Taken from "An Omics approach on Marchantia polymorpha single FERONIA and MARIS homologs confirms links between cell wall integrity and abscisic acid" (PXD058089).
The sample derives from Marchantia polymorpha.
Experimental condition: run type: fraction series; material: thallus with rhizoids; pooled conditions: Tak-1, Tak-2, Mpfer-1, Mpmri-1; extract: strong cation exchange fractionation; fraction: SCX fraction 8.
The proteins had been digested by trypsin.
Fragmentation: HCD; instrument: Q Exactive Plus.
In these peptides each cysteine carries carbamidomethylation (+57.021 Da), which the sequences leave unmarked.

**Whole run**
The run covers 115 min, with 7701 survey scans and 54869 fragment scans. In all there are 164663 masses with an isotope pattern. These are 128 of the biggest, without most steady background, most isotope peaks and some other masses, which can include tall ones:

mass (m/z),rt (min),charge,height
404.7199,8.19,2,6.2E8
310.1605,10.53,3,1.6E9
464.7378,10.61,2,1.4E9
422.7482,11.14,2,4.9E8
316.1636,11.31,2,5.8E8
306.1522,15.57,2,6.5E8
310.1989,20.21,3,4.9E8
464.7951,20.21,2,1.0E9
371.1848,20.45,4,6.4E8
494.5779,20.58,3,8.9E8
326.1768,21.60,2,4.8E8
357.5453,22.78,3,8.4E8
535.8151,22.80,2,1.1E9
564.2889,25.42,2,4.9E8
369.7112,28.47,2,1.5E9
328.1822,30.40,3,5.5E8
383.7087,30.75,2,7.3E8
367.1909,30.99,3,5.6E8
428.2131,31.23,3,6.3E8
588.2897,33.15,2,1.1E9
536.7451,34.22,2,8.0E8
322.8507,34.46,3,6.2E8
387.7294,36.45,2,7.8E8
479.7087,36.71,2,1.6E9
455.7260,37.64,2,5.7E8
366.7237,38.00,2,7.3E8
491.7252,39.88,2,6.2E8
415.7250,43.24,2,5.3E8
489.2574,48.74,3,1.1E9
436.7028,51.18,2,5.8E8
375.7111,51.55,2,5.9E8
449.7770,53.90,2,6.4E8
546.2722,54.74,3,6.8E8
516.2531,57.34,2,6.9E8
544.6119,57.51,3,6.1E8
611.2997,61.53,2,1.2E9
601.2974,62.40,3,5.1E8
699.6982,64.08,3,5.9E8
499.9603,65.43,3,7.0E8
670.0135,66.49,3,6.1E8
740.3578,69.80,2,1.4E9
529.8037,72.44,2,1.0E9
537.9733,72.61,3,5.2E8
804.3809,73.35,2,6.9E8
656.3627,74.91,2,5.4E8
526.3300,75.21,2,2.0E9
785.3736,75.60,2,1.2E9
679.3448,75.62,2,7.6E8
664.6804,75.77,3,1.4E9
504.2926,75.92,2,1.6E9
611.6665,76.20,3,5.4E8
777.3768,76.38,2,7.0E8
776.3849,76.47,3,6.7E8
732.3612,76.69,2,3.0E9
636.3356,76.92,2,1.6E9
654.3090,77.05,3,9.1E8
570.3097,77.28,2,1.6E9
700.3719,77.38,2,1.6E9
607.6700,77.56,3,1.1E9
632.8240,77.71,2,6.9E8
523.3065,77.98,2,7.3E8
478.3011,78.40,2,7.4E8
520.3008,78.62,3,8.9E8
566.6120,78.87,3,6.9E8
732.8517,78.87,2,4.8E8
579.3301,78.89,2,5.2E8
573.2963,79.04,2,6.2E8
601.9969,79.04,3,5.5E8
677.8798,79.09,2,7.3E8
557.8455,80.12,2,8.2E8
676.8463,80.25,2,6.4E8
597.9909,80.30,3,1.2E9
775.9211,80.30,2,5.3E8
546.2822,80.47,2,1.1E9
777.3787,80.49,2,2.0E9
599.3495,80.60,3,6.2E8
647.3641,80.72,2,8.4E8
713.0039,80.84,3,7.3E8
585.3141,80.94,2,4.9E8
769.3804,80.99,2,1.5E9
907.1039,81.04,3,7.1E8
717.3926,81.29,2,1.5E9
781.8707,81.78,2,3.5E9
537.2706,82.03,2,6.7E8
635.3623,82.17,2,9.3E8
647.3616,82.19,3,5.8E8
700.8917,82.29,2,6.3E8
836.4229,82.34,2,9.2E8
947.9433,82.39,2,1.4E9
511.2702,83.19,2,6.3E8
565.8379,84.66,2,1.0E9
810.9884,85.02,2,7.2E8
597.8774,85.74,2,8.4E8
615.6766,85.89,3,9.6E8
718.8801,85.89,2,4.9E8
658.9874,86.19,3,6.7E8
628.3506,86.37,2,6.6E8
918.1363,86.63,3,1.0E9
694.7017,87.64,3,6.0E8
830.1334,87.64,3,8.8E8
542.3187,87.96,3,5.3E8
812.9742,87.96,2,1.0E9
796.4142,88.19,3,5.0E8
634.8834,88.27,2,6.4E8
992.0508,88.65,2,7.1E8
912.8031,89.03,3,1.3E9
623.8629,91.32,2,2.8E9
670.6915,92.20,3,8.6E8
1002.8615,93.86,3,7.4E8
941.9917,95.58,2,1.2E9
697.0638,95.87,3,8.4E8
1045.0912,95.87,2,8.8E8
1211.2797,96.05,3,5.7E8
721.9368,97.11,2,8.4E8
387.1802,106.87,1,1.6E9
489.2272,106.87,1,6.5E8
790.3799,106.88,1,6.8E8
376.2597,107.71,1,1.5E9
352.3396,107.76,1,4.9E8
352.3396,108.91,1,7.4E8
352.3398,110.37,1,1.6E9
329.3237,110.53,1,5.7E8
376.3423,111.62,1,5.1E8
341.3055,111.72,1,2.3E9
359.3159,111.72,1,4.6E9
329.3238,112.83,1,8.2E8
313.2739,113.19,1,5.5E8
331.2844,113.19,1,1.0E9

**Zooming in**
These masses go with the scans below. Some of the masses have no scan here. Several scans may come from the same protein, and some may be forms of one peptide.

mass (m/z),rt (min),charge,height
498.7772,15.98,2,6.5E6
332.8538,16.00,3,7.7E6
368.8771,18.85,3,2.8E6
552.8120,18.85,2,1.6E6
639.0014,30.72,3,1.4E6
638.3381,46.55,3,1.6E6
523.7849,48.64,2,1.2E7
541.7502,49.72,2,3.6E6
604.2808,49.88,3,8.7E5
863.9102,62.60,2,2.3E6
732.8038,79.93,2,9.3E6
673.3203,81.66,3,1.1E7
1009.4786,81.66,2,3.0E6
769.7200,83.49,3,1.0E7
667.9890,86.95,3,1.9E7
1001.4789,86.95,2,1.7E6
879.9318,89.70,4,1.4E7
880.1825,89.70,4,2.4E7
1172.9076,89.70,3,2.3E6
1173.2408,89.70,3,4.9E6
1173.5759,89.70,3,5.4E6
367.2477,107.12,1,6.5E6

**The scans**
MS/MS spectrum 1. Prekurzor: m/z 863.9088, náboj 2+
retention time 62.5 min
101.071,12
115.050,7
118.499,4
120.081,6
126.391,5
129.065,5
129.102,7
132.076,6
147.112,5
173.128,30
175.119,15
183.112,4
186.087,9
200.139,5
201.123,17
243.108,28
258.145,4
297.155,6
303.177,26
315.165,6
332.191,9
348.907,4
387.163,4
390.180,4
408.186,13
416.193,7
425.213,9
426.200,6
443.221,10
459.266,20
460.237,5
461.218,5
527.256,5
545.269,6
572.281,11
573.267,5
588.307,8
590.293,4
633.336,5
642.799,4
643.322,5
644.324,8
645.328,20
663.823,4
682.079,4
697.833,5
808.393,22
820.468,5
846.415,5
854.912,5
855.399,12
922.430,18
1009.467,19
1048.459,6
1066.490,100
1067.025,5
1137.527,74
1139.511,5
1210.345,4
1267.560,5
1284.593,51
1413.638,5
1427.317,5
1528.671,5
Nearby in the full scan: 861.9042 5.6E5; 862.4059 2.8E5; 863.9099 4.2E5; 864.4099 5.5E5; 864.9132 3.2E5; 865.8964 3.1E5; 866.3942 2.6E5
Sequence: SLGGQFAGSNYGEGVGAR
Estimated confidence: 99%
Competing matches: none in contention
Protein: Uncharacterized protein (AXG93_3506s1050, A0A176VM96)
What each peak is: 101.071 [immonium Q], 115.050 [internal GG], 120.081 [immonium F], 129.065 [internal AG], 173.128 [a2], 175.119 [y1], 183.112 [b2-H2O], 186.087 [internal GQ], 201.123 [b2], 243.108 [internal GGQ], 258.145 [b3], 297.155 [b4-H2O], 303.177 [y3], 315.165 [b4], 425.213 [b5-H2O], 426.200 [b5-NH3], 443.221 [b5], 459.266 [y5], 572.281 [b6-H2O], 573.267 [b6-NH3], 588.307 [y6], 590.293 [b6], 642.799 [y13 2+], 643.322 [b7-H2O], 645.328 [y7], 808.393 [y8], 854.912 [prec-H2O 2+], 855.399 [prec-NH3 2+], 922.430 [y9], 1009.467 [y10], 1066.490 [y11], 1137.527 [y12], 1139.511 [b12], 1267.560 [y13-NH3], 1284.593 [y13]

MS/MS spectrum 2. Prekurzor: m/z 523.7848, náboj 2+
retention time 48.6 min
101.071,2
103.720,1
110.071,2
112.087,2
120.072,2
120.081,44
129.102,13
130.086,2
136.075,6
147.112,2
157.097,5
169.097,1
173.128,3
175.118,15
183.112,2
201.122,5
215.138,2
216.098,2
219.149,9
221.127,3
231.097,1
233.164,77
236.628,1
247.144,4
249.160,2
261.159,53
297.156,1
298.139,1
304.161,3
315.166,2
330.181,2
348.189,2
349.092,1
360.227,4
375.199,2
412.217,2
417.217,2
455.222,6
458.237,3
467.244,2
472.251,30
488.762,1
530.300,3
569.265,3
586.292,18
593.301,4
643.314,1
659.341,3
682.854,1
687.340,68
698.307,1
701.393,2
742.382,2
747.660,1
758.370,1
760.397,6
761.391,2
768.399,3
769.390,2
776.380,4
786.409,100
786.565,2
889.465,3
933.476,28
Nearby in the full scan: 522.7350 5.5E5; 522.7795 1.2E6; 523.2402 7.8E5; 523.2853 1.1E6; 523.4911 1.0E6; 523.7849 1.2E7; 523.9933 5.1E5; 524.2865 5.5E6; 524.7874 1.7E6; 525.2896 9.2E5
Sequence: IFVTNPAER
Estimated confidence: 99%
Competing matches: none in contention
Protein: a variant or close relative of non-specific serine/threonine protein kinase (AXG93_3911s1120, A0A176W319)
What each peak is: 112.087 [immonium R-NH3], 120.081 [immonium F], 169.097 [internal PA], 173.128 [internal VT-CO], 175.118 [y1], 183.112 [internal VT-H2O], 201.122 [internal VT], 216.098 [internal TN], 219.149 [internal FV-CO], 233.164 [a2], 236.628 [y4 2+], 247.144 [internal FV], 261.159 [b2], 297.156 [internal VTN-H2O], 298.139 [internal PAE], 304.161 [y2], 315.166 [internal VTN], 330.181 [internal FVT-H2O], 348.189 [internal FVT], 360.227 [b3], 375.199 [y3], 412.217 [internal VTNP], 455.222 [y4-NH3], 458.237 [y8-H2O 2+], 467.244 [y8 2+], 472.251 [y4], 569.265 [y5-NH3], 586.292 [y5], 687.340 [y6], 768.399 [y7-H2O], 786.409 [y7], 933.476 [y8]

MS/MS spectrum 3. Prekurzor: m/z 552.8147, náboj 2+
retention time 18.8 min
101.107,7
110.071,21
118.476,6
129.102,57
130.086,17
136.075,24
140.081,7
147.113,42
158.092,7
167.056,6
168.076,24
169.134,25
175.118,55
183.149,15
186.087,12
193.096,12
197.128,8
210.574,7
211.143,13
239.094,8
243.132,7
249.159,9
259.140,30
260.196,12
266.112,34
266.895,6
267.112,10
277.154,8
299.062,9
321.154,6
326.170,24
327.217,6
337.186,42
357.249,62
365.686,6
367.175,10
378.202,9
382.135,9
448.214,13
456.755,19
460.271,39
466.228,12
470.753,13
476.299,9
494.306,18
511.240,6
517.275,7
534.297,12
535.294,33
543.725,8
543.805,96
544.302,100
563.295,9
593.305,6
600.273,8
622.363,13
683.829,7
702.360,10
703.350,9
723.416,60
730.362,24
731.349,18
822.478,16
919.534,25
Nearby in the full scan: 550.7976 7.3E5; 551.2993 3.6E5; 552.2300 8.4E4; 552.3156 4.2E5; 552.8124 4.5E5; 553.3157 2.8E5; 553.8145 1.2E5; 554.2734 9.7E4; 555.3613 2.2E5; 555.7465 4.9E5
Sequence: QGPVTQHPLK
Estimated confidence: 90%
Competing matches: none in contention
Protein: Uncharacterized protein (AXG93_3506s1050, A0A176VM96)
What each peak is: 101.107 [immonium K], 110.071 [immonium H], 129.102 [y1-H2O], 130.086 [y1-NH3], 147.113 [y1], 158.092 [a2], 168.076 [b2-H2O], 169.134 [internal PV-CO], 183.149 [internal PL-CO], 186.087 [b2], 197.128 [internal PV], 211.143 [internal PL], 260.196 [y2], 266.112 [b3-NH3], 357.249 [y3], 365.686 [b7-H2O 2+], 460.271 [y8 2+], 466.228 [b5-NH3], 470.753 [b9-H2O 2+], 476.299 [y4-H2O], 494.306 [y4], 543.805 [prec-H2O 2+], 544.302 [prec-NH3 2+], 563.295 [internal PVTQH], 593.305 [b6-H2O], 622.363 [y5], 723.416 [y6], 730.362 [b7-H2O], 731.349 [b7-NH3], 822.478 [y7], 919.534 [y8]

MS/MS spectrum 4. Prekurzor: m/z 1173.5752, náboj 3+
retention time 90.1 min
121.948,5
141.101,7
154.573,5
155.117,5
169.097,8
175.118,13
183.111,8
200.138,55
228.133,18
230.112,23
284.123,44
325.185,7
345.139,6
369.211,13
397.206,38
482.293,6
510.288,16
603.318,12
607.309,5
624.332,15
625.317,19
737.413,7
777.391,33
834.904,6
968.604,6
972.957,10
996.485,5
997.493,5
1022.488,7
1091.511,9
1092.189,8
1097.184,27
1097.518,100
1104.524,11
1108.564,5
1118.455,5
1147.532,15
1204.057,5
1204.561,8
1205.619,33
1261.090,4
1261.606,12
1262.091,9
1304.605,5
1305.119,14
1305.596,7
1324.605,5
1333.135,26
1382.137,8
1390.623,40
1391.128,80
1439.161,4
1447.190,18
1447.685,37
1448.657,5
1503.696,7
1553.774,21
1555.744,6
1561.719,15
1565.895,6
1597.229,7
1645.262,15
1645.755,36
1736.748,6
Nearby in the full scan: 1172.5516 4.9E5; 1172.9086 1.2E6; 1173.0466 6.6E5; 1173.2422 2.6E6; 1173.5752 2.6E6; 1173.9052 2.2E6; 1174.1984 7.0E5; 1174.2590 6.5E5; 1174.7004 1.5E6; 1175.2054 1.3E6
Sequence: NLPADLIDGSNLSYVFEDPNHPPQSIEEIHR isolated at M+2
Estimated confidence: 95%
Competing matches: none in contention
Protein: non-specific serine/threonine protein kinase (AXG93_3911s1120, A0A176W319)
What each peak is: 175.118 [y1], 200.138 [a2], 228.133 [b2], 284.123 [internal PAD], 325.185 [b3], 397.206 [internal LPAD], 510.288 [internal PADLI], 603.318 [y10 2+], 607.309 [b6-NH3], 624.332 [b6], 625.317 [internal PADLID], 737.413 [b7], 777.391 [y13 2+], 834.904 [y14 2+], 972.957 [y16 2+], 996.485 [b10], 997.493 [b10 isotope], 1022.488 [y17 2+], 1097.184 [y29 3+], 1097.518 [y29 3+ isotope], 1108.564 [y9], 1147.532 [y19 2+], 1205.619 [y10], 1261.090 [y21 2+], 1304.605 [y22 2+], 1324.605 [y23-NH3 2+], 1333.135 [y23 2+], 1382.137 [y24-NH3 2+], 1390.623 [y24 2+], 1391.128 [y24 2+ isotope], 1447.190 [y25 2+], 1447.685 [y25 2+ isotope], 1553.774 [y13], 1555.744 [b15-NH3], 1645.262 [y29 2+], 1645.755 [y29 2+ isotope]

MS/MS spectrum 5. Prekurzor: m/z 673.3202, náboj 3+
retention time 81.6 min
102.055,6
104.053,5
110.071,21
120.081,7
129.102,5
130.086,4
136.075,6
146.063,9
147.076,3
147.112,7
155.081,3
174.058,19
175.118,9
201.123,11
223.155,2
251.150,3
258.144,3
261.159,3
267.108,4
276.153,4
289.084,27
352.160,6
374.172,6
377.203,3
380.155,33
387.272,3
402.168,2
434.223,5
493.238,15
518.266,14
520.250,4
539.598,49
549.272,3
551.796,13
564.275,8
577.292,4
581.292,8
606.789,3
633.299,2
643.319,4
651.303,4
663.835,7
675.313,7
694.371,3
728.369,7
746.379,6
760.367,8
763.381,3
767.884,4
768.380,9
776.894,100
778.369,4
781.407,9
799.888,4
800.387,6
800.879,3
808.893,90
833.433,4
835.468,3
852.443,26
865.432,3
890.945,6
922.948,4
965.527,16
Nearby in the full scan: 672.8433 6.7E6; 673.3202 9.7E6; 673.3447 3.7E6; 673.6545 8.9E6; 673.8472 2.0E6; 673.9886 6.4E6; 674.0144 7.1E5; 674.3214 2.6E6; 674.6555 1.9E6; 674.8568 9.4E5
Sequence: [Acetyl]-MDIPGLHDM[Oxidation]DRYELVR
Estimated confidence: 99%
Competing matches: none in contention
Protein: non-specific serine/threonine protein kinase (AXG93_3911s1120, A0A176W319)
What each peak is: 102.055 [immonium E], 104.053 [immonium M], 110.071 [immonium H], 136.075 [immonium Y], 146.063 [a1], 174.058 [b1], 175.118 [y1], 289.084 [b2], 374.172 [a3], 387.272 [y3], 402.168 [b3], 520.250 [internal PGLHD], 539.598 [y13 3+], 549.272 [y8 2+], 577.292 [y14 3+], 606.789 [y9 2+], 643.319 [y10-CH4SO 2+], 675.313 [y10 2+], 728.369 [y12-CH4SO 2+], 760.367 [y12 2+], 776.894 [y13-CH4SO 2+], 799.888 [y13-H2O 2+], 800.387 [y13-NH3 2+], 808.893 [y13 2+], 833.433 [y14-CH4SO 2+], 835.468 [y6], 865.432 [y14 2+], 890.945 [y15-CH4SO 2+], 922.948 [y15 2+]

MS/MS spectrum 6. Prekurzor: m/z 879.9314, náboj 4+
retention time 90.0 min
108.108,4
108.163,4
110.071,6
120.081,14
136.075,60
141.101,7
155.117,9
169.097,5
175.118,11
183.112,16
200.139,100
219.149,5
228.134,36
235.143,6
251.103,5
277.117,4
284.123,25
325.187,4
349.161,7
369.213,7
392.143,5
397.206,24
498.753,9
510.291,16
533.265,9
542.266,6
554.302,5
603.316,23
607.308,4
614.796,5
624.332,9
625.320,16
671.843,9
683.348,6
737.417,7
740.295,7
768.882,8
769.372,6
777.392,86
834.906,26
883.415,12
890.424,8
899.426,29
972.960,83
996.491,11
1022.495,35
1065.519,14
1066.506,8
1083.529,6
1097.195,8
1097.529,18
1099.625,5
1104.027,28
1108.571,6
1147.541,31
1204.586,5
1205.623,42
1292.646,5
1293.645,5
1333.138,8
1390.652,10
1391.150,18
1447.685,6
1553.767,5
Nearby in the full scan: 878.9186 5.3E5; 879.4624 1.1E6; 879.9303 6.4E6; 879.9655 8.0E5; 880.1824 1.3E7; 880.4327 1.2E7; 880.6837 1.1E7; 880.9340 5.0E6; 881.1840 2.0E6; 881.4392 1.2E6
Sequence: NLPADLIDGSNLSYVFEDPNHPPQSIEEIHR
Estimated confidence: 99%
Competing matches: none in contention
Protein: non-specific serine/threonine protein kinase (AXG93_3911s1120, A0A176W319)
What each peak is: 110.071 [immonium H], 120.081 [immonium F], 136.075 [immonium Y], 141.101 [internal PA-CO], 169.097 [internal PA], 175.118 [y1], 200.139 [a2], 228.134 [b2], 251.103 [internal SY], 277.117 [internal FE], 284.123 [internal PAD], 325.187 [b3], 349.161 [internal PNH], 392.143 [internal FED], 397.206 [internal LPAD], 510.291 [internal PADLI], 554.302 [y4], 603.316 [y10 2+], 607.308 [b6-NH3], 624.332 [b6], 625.320 [internal PADLID], 671.843 [y11 2+], 683.348 [y5], 737.417 [b7], 768.882 [y13-NH3 2+], 777.392 [y13 2+], 834.906 [y14 2+], 890.424 [y15-H2O 2+], 899.426 [y15 2+], 972.960 [y16 2+], 996.491 [b10], 1022.495 [y17 2+], 1097.195 [y29 3+], 1097.529 [y29 3+ isotope], 1104.027 [y18 2+], 1108.571 [y9], 1147.541 [y19 2+], 1205.623 [y10], 1292.646 [b13-H2O], 1293.645 [b13-H2O isotope], 1333.138 [y23 2+], 1390.652 [y24 2+], 1391.150 [y24 2+ isotope], 1553.767 [y13]

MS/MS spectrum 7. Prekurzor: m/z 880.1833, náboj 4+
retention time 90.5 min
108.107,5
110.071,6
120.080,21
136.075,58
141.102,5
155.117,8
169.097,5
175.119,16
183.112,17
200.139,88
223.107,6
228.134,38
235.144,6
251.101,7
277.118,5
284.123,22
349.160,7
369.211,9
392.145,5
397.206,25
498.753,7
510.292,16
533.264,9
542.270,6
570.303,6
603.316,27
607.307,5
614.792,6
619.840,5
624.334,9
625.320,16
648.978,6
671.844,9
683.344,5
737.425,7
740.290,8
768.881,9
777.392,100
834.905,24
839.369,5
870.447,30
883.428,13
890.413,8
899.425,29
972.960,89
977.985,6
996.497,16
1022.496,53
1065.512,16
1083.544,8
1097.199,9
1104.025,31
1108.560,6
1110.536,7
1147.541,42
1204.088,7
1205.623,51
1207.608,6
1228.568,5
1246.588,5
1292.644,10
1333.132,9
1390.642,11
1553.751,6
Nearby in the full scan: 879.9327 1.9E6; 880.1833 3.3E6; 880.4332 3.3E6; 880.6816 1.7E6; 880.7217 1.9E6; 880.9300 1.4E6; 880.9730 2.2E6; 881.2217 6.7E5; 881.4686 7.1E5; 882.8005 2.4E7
Sequence: NLPADLIDGSNLSYVFEDPNHPPQSIEEIHR isolated at M+1
Estimated confidence: 99%
Competing matches: none in contention
Protein: non-specific serine/threonine protein kinase (AXG93_3911s1120, A0A176W319)
What each peak is: 110.071 [immonium H], 120.080 [immonium F], 136.075 [immonium Y], 141.102 [internal PA-CO], 169.097 [internal PA], 175.119 [y1], 200.139 [a2], 223.107 [internal SY-CO], 228.134 [b2], 251.101 [internal SY], 277.118 [internal FE], 284.123 [internal PAD], 349.160 [internal PNH], 392.145 [internal FED], 397.206 [internal LPAD], 510.292 [internal PADLI], 603.316 [y10 2+], 607.307 [b6-NH3], 624.334 [b6], 625.320 [internal PADLID], 648.978 [y16 3+], 671.844 [y11 2+], 683.344 [y5], 768.881 [y13-NH3 2+], 777.392 [y13 2+], 834.905 [y14 2+], 890.413 [y15-H2O 2+], 899.425 [y15 2+], 972.960 [y16 2+], 996.497 [b10], 1022.496 [y17 2+], 1097.199 [y29 3+], 1104.025 [y18 2+], 1110.536 [b11], 1147.541 [y19 2+], 1204.088 [y20 2+], 1205.623 [y10], 1292.644 [b13-H2O], 1333.132 [y23 2+], 1390.642 [y24 2+]

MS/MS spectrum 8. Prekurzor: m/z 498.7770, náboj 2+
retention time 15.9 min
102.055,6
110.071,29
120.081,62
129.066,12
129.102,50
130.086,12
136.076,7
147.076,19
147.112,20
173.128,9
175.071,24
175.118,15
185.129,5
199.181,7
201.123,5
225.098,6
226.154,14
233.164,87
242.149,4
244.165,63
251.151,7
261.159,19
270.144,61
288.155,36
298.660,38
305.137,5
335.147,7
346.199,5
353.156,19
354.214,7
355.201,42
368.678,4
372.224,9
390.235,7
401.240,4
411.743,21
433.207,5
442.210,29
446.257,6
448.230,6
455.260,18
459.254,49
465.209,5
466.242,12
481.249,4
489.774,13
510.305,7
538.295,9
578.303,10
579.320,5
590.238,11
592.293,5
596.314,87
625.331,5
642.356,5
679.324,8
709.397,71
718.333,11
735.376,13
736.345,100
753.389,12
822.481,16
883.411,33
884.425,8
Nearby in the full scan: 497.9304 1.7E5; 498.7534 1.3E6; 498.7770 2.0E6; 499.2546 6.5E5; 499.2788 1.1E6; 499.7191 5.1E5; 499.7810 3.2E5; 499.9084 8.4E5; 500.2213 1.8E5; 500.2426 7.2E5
Sequence: SSILHSQPK
Estimated confidence: 65%
Competing matches: SSLLHSQPK - 35%
Mass alone cannot separate the I and L versions.
Protein: non-specific serine/threonine protein kinase (AXG93_3911s1120, A0A176W319)
What each peak is (best match): 110.071 [immonium H], 129.102 [y1-H2O], 130.086 [y1-NH3], 147.076 [a2], 147.112 [y1], 173.128 [internal SI-CO], 175.071 [b2], 201.123 [internal SI], 225.098 [internal HS], 226.154 [y2-H2O], 244.165 [y2], 251.151 [internal LH], 270.144 [b3-H2O], 288.155 [b3], 298.660 [y5 2+], 335.147 [internal HSQ-H2O], 346.199 [y6-H2O 2+], 353.156 [internal HSQ], 354.214 [y3-H2O], 355.201 [y6 2+], 372.224 [y3], 401.240 [b4], 411.743 [y7 2+], 446.257 [y8-H2O 2+], 455.260 [y8 2+], 459.254 [y4], 466.242 [internal LHSQ], 489.774 [prec-H2O 2+], 510.305 [a5], 538.295 [b5], 578.303 [y5-H2O], 596.314 [y5], 625.331 [b6], 709.397 [y6], 735.376 [b7-H2O], 753.389 [b7], 822.481 [y7]

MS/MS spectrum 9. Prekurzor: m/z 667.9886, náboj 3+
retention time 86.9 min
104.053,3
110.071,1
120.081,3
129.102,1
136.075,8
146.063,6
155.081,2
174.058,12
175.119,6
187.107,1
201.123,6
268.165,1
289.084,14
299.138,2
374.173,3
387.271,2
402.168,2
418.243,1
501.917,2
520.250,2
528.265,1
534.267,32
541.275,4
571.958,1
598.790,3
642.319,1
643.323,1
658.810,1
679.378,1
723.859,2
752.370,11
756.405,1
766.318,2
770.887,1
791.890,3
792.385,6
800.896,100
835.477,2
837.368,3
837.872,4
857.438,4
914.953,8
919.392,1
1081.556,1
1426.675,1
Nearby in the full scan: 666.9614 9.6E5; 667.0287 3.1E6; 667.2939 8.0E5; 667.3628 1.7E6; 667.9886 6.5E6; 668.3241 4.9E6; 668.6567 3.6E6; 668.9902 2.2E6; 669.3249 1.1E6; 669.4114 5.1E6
Against scan 5, the neutral mass is about 15.99 Da lighter. The peaks in common include that scan's b1, b2, b3, y1, y3 and y6. Shifted by that mass, divided by the ion's charge: scan 5's y8 2+ to 541.275, y9 2+ to 598.790, y12 2+ to 752.370, y13 2+ to 800.896, y13 3+ to 534.267.
Sequence: [Acetyl]-MDIPGLHDMDRYELVR
Estimated confidence: 99%
Competing matches: none in contention
Protein: non-specific serine/threonine protein kinase (AXG93_3911s1120, A0A176W319)
What each peak is: 104.053 [immonium M], 110.071 [immonium H], 136.075 [immonium Y], 146.063 [a1], 155.081 [internal PG], 174.058 [b1], 175.119 [y1], 268.165 [internal IPG], 289.084 [b2], 374.173 [a3], 387.271 [y3], 402.168 [b3], 418.243 [y6 2+], 520.250 [internal PGLHD], 534.267 [y13 3+], 541.275 [y8 2+], 571.958 [y14 3+], 598.790 [y9 2+], 658.810 [y10-NH3 2+], 679.378 [y5], 723.859 [y11 2+], 752.370 [y12 2+], 791.890 [y13-H2O 2+], 792.385 [y13-NH3 2+], 800.896 [y13 2+], 835.477 [y6], 857.438 [y14 2+], 914.953 [y15 2+]

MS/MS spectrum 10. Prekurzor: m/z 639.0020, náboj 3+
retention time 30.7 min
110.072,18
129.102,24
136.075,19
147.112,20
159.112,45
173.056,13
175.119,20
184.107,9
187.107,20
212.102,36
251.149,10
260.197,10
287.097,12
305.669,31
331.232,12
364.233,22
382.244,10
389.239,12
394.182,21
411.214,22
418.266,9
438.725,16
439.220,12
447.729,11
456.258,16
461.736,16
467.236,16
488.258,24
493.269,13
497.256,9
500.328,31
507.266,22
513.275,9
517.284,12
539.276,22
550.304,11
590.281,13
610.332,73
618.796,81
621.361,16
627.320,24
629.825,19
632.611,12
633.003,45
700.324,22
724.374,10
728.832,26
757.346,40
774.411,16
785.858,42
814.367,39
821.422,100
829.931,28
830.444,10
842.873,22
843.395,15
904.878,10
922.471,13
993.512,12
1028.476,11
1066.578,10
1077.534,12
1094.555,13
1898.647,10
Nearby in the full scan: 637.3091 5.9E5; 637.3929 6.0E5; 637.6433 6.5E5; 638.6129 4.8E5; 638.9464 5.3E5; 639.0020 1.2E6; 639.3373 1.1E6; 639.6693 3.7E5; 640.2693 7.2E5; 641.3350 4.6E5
Sequence: QQARPQGQVTPNPGPPSR
Estimated confidence: 99%
Competing matches: none in contention
Protein: Uncharacterized protein (AXG93_3506s1050, A0A176VM96)
What each peak is: 175.119 [y1], 305.669 [y6 2+], 411.214 [y8 2+], 438.725 [b8-H2O 2+], 439.220 [b8-NH3 2+], 447.729 [b8 2+], 456.258 [y4], 461.736 [y9 2+], 467.236 [b4-NH3], 488.258 [b9-H2O 2+], 497.256 [b9 2+], 513.275 [y5], 539.276 [b10-NH3 2+], 610.332 [y6], 633.003 [prec-H2O 3+], 724.374 [y7], 821.422 [y8], 829.931 [y16 2+], 922.471 [y9], 993.512 [b9], 1077.534 [b10-NH3], 1094.555 [b10]

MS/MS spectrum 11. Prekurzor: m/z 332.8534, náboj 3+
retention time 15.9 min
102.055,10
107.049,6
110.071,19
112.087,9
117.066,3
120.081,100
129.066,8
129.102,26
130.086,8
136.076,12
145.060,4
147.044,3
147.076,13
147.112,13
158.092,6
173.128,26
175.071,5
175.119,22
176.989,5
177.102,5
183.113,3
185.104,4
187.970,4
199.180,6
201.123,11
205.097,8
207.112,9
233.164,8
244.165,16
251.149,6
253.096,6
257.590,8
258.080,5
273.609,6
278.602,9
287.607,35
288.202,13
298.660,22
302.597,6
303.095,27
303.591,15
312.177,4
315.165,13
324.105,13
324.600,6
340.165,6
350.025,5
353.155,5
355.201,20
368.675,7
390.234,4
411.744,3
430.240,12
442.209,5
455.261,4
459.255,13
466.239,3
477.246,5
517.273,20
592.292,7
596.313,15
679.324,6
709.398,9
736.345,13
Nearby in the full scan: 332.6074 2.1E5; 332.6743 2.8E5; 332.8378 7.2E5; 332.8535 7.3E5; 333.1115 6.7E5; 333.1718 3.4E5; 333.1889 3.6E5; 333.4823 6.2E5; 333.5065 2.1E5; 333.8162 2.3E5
Sequence: SSILHSQPK
Estimated confidence: 65%
Competing matches: SSLLHSQPK - 35%
Mass alone cannot separate the I and L versions.
Protein: non-specific serine/threonine protein kinase (AXG93_3911s1120, A0A176W319)
What each peak is (best match): 110.071 [immonium H], 129.102 [y1-H2O], 130.086 [y1-NH3], 147.076 [a2], 147.112 [y1], 175.071 [b2], 244.165 [y2], 298.660 [y5 2+], 353.155 [internal HSQ], 355.201 [y6 2+], 411.744 [y7 2+], 455.261 [y8 2+], 459.255 [y4], 466.239 [internal LHSQ], 596.313 [y5], 709.398 [y6]

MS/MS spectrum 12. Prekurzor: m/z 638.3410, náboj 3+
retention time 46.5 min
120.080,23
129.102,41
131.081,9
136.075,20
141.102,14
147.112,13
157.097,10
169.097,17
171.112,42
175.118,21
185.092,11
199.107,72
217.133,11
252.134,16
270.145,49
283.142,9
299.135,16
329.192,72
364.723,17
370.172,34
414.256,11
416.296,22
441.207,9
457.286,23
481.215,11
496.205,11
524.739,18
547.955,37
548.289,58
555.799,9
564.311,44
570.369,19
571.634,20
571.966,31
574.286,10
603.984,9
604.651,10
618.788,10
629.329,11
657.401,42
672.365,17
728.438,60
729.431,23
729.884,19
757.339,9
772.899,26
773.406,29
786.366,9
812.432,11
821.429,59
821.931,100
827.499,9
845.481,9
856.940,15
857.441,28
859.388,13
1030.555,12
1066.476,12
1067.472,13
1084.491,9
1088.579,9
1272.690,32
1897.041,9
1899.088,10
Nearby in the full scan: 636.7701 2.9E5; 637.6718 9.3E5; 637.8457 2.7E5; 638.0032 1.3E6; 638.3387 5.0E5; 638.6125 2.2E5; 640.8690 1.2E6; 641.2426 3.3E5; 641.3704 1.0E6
Sequence: TPAPSNAPSSSSVASLKPGR isolated at M+2
Estimated confidence: 99%
Competing matches: none in contention
Protein: Uncharacterized protein (AXG93_3506s1050, A0A176VM96)
What each peak is: 141.102 [internal PA-CO], 157.097 [internal PS-CO], 169.097 [internal PA], 171.112 [a2], 175.118 [y1], 185.092 [internal PS], 199.107 [b2], 252.134 [b3-H2O], 270.145 [b3], 283.142 [internal NAP], 299.135 [internal PSN], 329.192 [y3], 364.723 [y7 2+], 370.172 [internal APSN], 414.256 [y8 2+], 457.286 [y4], 547.955 [y17 3+], 548.289 [y17 3+ isotope], 570.369 [y5], 571.634 [y18 3+], 571.966 [y18 3+ isotope], 603.984 [y19 3+], 657.401 [y6], 672.365 [y14 2+], 728.438 [y7], 772.899 [y16 2+], 773.406 [y16 2+ isotope], 821.429 [y17 2+], 821.931 [y17 2+ isotope], 827.499 [y8], 856.940 [y18 2+], 857.441 [y18 2+ isotope], 1066.476 [b12-H2O], 1067.472 [b12-H2O isotope], 1084.491 [b12], 1272.690 [y13]

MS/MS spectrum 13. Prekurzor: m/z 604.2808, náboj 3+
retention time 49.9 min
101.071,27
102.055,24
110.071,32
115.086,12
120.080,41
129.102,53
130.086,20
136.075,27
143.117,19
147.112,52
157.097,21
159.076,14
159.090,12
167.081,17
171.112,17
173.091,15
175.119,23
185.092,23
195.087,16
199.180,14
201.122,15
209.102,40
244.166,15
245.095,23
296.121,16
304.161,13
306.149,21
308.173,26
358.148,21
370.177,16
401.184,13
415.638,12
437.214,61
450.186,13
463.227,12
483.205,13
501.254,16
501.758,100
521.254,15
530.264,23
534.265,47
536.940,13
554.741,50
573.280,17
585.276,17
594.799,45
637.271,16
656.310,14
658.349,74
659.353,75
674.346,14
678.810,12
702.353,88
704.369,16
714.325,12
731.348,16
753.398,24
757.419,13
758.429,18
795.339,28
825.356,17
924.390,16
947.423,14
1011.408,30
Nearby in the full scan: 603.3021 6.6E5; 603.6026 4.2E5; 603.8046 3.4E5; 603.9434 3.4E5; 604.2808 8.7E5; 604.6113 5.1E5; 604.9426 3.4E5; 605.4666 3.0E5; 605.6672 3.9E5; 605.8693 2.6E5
Sequence: AHVEPPAPSEGTWM[Oxidation]ER isolated at M+1
Estimated confidence: 80%
Competing matches: AHVEPPAPSEGTW[Oxidation]MER isolated at M+1 - 20%
The site of the modification is ambiguous.
Protein: Uncharacterized protein (AXG93_3506s1050, A0A176VM96)
What each peak is (best match): 102.055 [immonium E], 110.071 [immonium H], 159.090 [immonium W], 175.119 [y1], 209.102 [b2], 304.161 [y2], 308.173 [b3], 437.214 [b4], 463.227 [internal HVEP], 534.265 [b5], 554.741 [y9 2+], 573.280 [y4-CH4SO], 637.271 [y4], 678.810 [y12-NH3 2+], 702.353 [b7], 731.348 [y6-CH4SO], 795.339 [y6], 924.390 [y7], 947.423 [y8-CH4SO], 1011.408 [y8]

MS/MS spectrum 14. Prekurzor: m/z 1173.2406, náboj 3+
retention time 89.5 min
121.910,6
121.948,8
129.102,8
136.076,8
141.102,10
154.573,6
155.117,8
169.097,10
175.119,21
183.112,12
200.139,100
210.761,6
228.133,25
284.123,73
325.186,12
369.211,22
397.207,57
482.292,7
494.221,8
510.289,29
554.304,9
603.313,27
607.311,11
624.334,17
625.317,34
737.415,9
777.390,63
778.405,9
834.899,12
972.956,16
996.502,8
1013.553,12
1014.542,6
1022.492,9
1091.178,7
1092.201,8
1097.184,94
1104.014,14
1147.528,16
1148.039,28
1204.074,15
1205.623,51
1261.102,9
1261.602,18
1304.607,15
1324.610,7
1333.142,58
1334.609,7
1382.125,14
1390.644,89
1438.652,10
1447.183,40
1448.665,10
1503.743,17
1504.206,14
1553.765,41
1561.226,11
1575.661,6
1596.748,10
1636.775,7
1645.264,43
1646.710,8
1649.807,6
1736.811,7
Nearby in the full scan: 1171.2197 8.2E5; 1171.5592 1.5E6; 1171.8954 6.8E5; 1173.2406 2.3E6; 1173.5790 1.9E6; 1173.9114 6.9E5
Sequence: NLPADLIDGSNLSYVFEDPNHPPQSIEEIHR isolated at M+1
Estimated confidence: 99%
Competing matches: none in contention
Protein: non-specific serine/threonine protein kinase (AXG93_3911s1120, A0A176W319)
What each peak is: 136.076 [immonium Y], 141.102 [internal PA-CO], 169.097 [internal PA], 175.119 [y1], 200.139 [a2], 228.133 [b2], 284.123 [internal PAD], 325.186 [b3], 397.207 [internal LPAD], 494.221 [b5-NH3], 510.289 [internal PADLI], 554.304 [y4], 603.313 [y10 2+], 607.311 [b6-NH3], 624.334 [b6], 625.317 [internal PADLID], 737.415 [b7], 777.390 [y13 2+], 778.405 [y6-H2O], 834.899 [y14 2+], 972.956 [y16 2+], 996.502 [b10], 1022.492 [y17 2+], 1097.184 [y29 3+], 1104.014 [y18 2+], 1147.528 [y19 2+], 1148.039 [b21-NH3 2+], 1204.074 [y20 2+], 1205.623 [y10], 1261.102 [y21 2+], 1261.602 [y21 2+ isotope], 1304.607 [y22 2+], 1324.610 [y23-NH3 2+], 1333.142 [y23 2+], 1382.125 [y24-NH3 2+], 1390.644 [y24 2+], 1438.652 [y25-NH3 2+], 1447.183 [y25 2+], 1503.743 [y26 2+], 1553.765 [y13], 1561.226 [y27 2+], 1596.748 [y28 2+], 1636.775 [y29-NH3 2+], 1645.264 [y29 2+]

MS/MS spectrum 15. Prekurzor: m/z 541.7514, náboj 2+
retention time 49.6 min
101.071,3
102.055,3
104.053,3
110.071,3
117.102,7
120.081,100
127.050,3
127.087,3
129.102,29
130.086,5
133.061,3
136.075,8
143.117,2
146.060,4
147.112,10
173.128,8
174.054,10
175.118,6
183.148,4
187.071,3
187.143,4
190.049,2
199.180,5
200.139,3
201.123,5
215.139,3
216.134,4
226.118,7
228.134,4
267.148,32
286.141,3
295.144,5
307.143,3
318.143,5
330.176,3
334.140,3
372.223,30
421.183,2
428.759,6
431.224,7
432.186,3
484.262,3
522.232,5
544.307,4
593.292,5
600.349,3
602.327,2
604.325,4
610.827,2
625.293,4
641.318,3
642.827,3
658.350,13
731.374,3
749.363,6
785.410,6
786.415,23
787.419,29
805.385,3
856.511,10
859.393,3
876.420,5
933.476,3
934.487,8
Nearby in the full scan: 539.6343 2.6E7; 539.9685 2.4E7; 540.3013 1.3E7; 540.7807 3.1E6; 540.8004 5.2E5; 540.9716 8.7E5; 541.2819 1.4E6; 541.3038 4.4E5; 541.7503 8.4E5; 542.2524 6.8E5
Sequence: ADFNLCQSK
Estimated confidence: 50%
Competing matches: none in contention
Protein: Terpene synthase metal-binding domain-containing protein (Mp_3g13150, A0AAF6B0B2), if the peptide is right
What each peak is: 101.071 [immonium Q], 120.081 [immonium F], 129.102 [y1-H2O], 130.086 [y1-NH3], 147.112 [y1], 187.071 [b2], 216.134 [y2-H2O], 334.140 [b3], 522.232 [y4], 749.363 [y6]

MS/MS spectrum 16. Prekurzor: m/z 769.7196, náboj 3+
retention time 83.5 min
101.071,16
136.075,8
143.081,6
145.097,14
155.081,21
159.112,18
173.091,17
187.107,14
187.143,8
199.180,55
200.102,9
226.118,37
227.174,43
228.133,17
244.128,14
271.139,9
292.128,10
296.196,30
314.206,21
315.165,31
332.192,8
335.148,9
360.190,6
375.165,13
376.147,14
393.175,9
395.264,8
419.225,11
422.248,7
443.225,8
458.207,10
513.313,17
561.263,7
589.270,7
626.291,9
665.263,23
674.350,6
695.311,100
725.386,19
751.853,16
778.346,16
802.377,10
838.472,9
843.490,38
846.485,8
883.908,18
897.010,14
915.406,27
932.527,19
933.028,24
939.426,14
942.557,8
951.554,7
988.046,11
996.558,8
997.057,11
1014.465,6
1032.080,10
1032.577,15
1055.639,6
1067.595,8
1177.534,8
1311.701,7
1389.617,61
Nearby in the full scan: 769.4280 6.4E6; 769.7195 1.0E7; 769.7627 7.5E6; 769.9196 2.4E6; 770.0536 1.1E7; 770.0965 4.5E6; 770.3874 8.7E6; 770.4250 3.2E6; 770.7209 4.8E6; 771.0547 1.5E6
Sequence: ILSVQYTIPDYVHISNECR
Estimated confidence: 99%
Competing matches: none in contention
Protein: non-specific serine/threonine protein kinase (AXG93_3911s1120, A0A176W319)
What each peak is: 101.071 [immonium Q], 136.075 [immonium Y], 159.112 [internal SV-CO], 187.107 [internal SV], 199.180 [a2], 227.174 [b2], 228.133 [internal VQ], 292.128 [internal QY], 296.196 [b3-H2O], 314.206 [b3], 335.148 [y2], 375.165 [internal QYT-H2O], 376.147 [internal PDY], 393.175 [internal QYT], 395.264 [b4-H2O], 458.207 [y7 2+], 589.270 [y9 2+], 665.263 [y5], 695.311 [y11 2+], 751.853 [y12 2+], 778.346 [y6], 802.377 [y13 2+], 883.908 [y14 2+], 915.406 [y7], 939.426 [y15-NH3 2+], 1014.465 [y8], 1177.534 [y9], 1389.617 [y11]
Apparently also in the isolation window: ATAAQATGILSHEIVPLTISGQK (3+), giving 173.091 [b2], 244.128 [b3], 315.165 [b4], 332.192 [y3], 419.225 [y4], 443.225 [b5], 843.490 [y8], 942.557 [y9], 1055.639 [y10]

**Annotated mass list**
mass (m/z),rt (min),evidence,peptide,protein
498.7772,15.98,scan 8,SSILHSQPK (I or L uncertain),non-specific serine/threonine protein kinase (A0A176W319)
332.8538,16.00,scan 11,SSILHSQPK (I or L uncertain),non-specific serine/threonine protein kinase (A0A176W319)
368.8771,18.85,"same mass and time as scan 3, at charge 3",QGPVTQHPLK,Uncharacterized protein (A0A176VM96)
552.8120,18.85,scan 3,QGPVTQHPLK,Uncharacterized protein (A0A176VM96)
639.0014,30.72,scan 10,QQARPQGQVTPNPGPPSR,Uncharacterized protein (A0A176VM96)
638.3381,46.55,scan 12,TPAPSNAPSSSSVASLKPGR isolated at M+2,Uncharacterized protein (A0A176VM96)
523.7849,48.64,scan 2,IFVTNPAER,a variant or close relative of non-specific serine/threonine protein kinase (A0A176W319)
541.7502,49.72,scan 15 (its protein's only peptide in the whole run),ADFNLCQSK (uncertain),"Terpene synthase metal-binding domain-containing protein (A0AAF6B0B2), if the peptide is right (rests on one peptide)"
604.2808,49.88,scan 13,AHVEPPAPSEGTWM[Oxidation]ER isolated at M+1 (site uncertain),Uncharacterized protein (A0A176VM96)
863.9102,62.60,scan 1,SLGGQFAGSNYGEGVGAR,Uncharacterized protein (A0A176VM96)
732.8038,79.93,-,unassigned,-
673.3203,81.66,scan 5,[Acetyl]-MDIPGLHDM[Oxidation]DRYELVR,non-specific serine/threonine protein kinase (A0A176W319)
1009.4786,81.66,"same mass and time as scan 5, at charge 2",[Acetyl]-MDIPGLHDM[Oxidation]DRYELVR,non-specific serine/threonine protein kinase (A0A176W319)
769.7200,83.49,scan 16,ILSVQYTIPDYVHISNECR,non-specific serine/threonine protein kinase (A0A176W319)
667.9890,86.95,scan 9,[Acetyl]-MDIPGLHDMDRYELVR,non-specific serine/threonine protein kinase (A0A176W319)
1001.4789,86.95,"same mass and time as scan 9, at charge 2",[Acetyl]-MDIPGLHDMDRYELVR,non-specific serine/threonine protein kinase (A0A176W319)
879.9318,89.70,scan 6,NLPADLIDGSNLSYVFEDPNHPPQSIEEIHR,non-specific serine/threonine protein kinase (A0A176W319)
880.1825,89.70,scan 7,NLPADLIDGSNLSYVFEDPNHPPQSIEEIHR isolated at M+1,non-specific serine/threonine protein kinase (A0A176W319)
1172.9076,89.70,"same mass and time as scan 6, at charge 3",NLPADLIDGSNLSYVFEDPNHPPQSIEEIHR,non-specific serine/threonine protein kinase (A0A176W319)
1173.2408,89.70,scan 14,NLPADLIDGSNLSYVFEDPNHPPQSIEEIHR isolated at M+1,non-specific serine/threonine protein kinase (A0A176W319)
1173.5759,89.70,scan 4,NLPADLIDGSNLSYVFEDPNHPPQSIEEIHR isolated at M+2,non-specific serine/threonine protein kinase (A0A176W319)
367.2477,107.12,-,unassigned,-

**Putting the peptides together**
- Scans 1, 3, 10, 12 and 13: 5 peptides of Uncharacterized protein (AXG93_3506s1050, A0A176VM96). These scans cover residues 251-270, 678-693, 1629-1638, 1669-1686 and 2100-2117 of its 2219 residues.
- Scans 2, 4, 5, 6, 7, 8, 9, 11, 14 and 16: 5 peptides of non-specific serine/threonine protein kinase (AXG93_3911s1120, A0A176W319) or of its close relatives.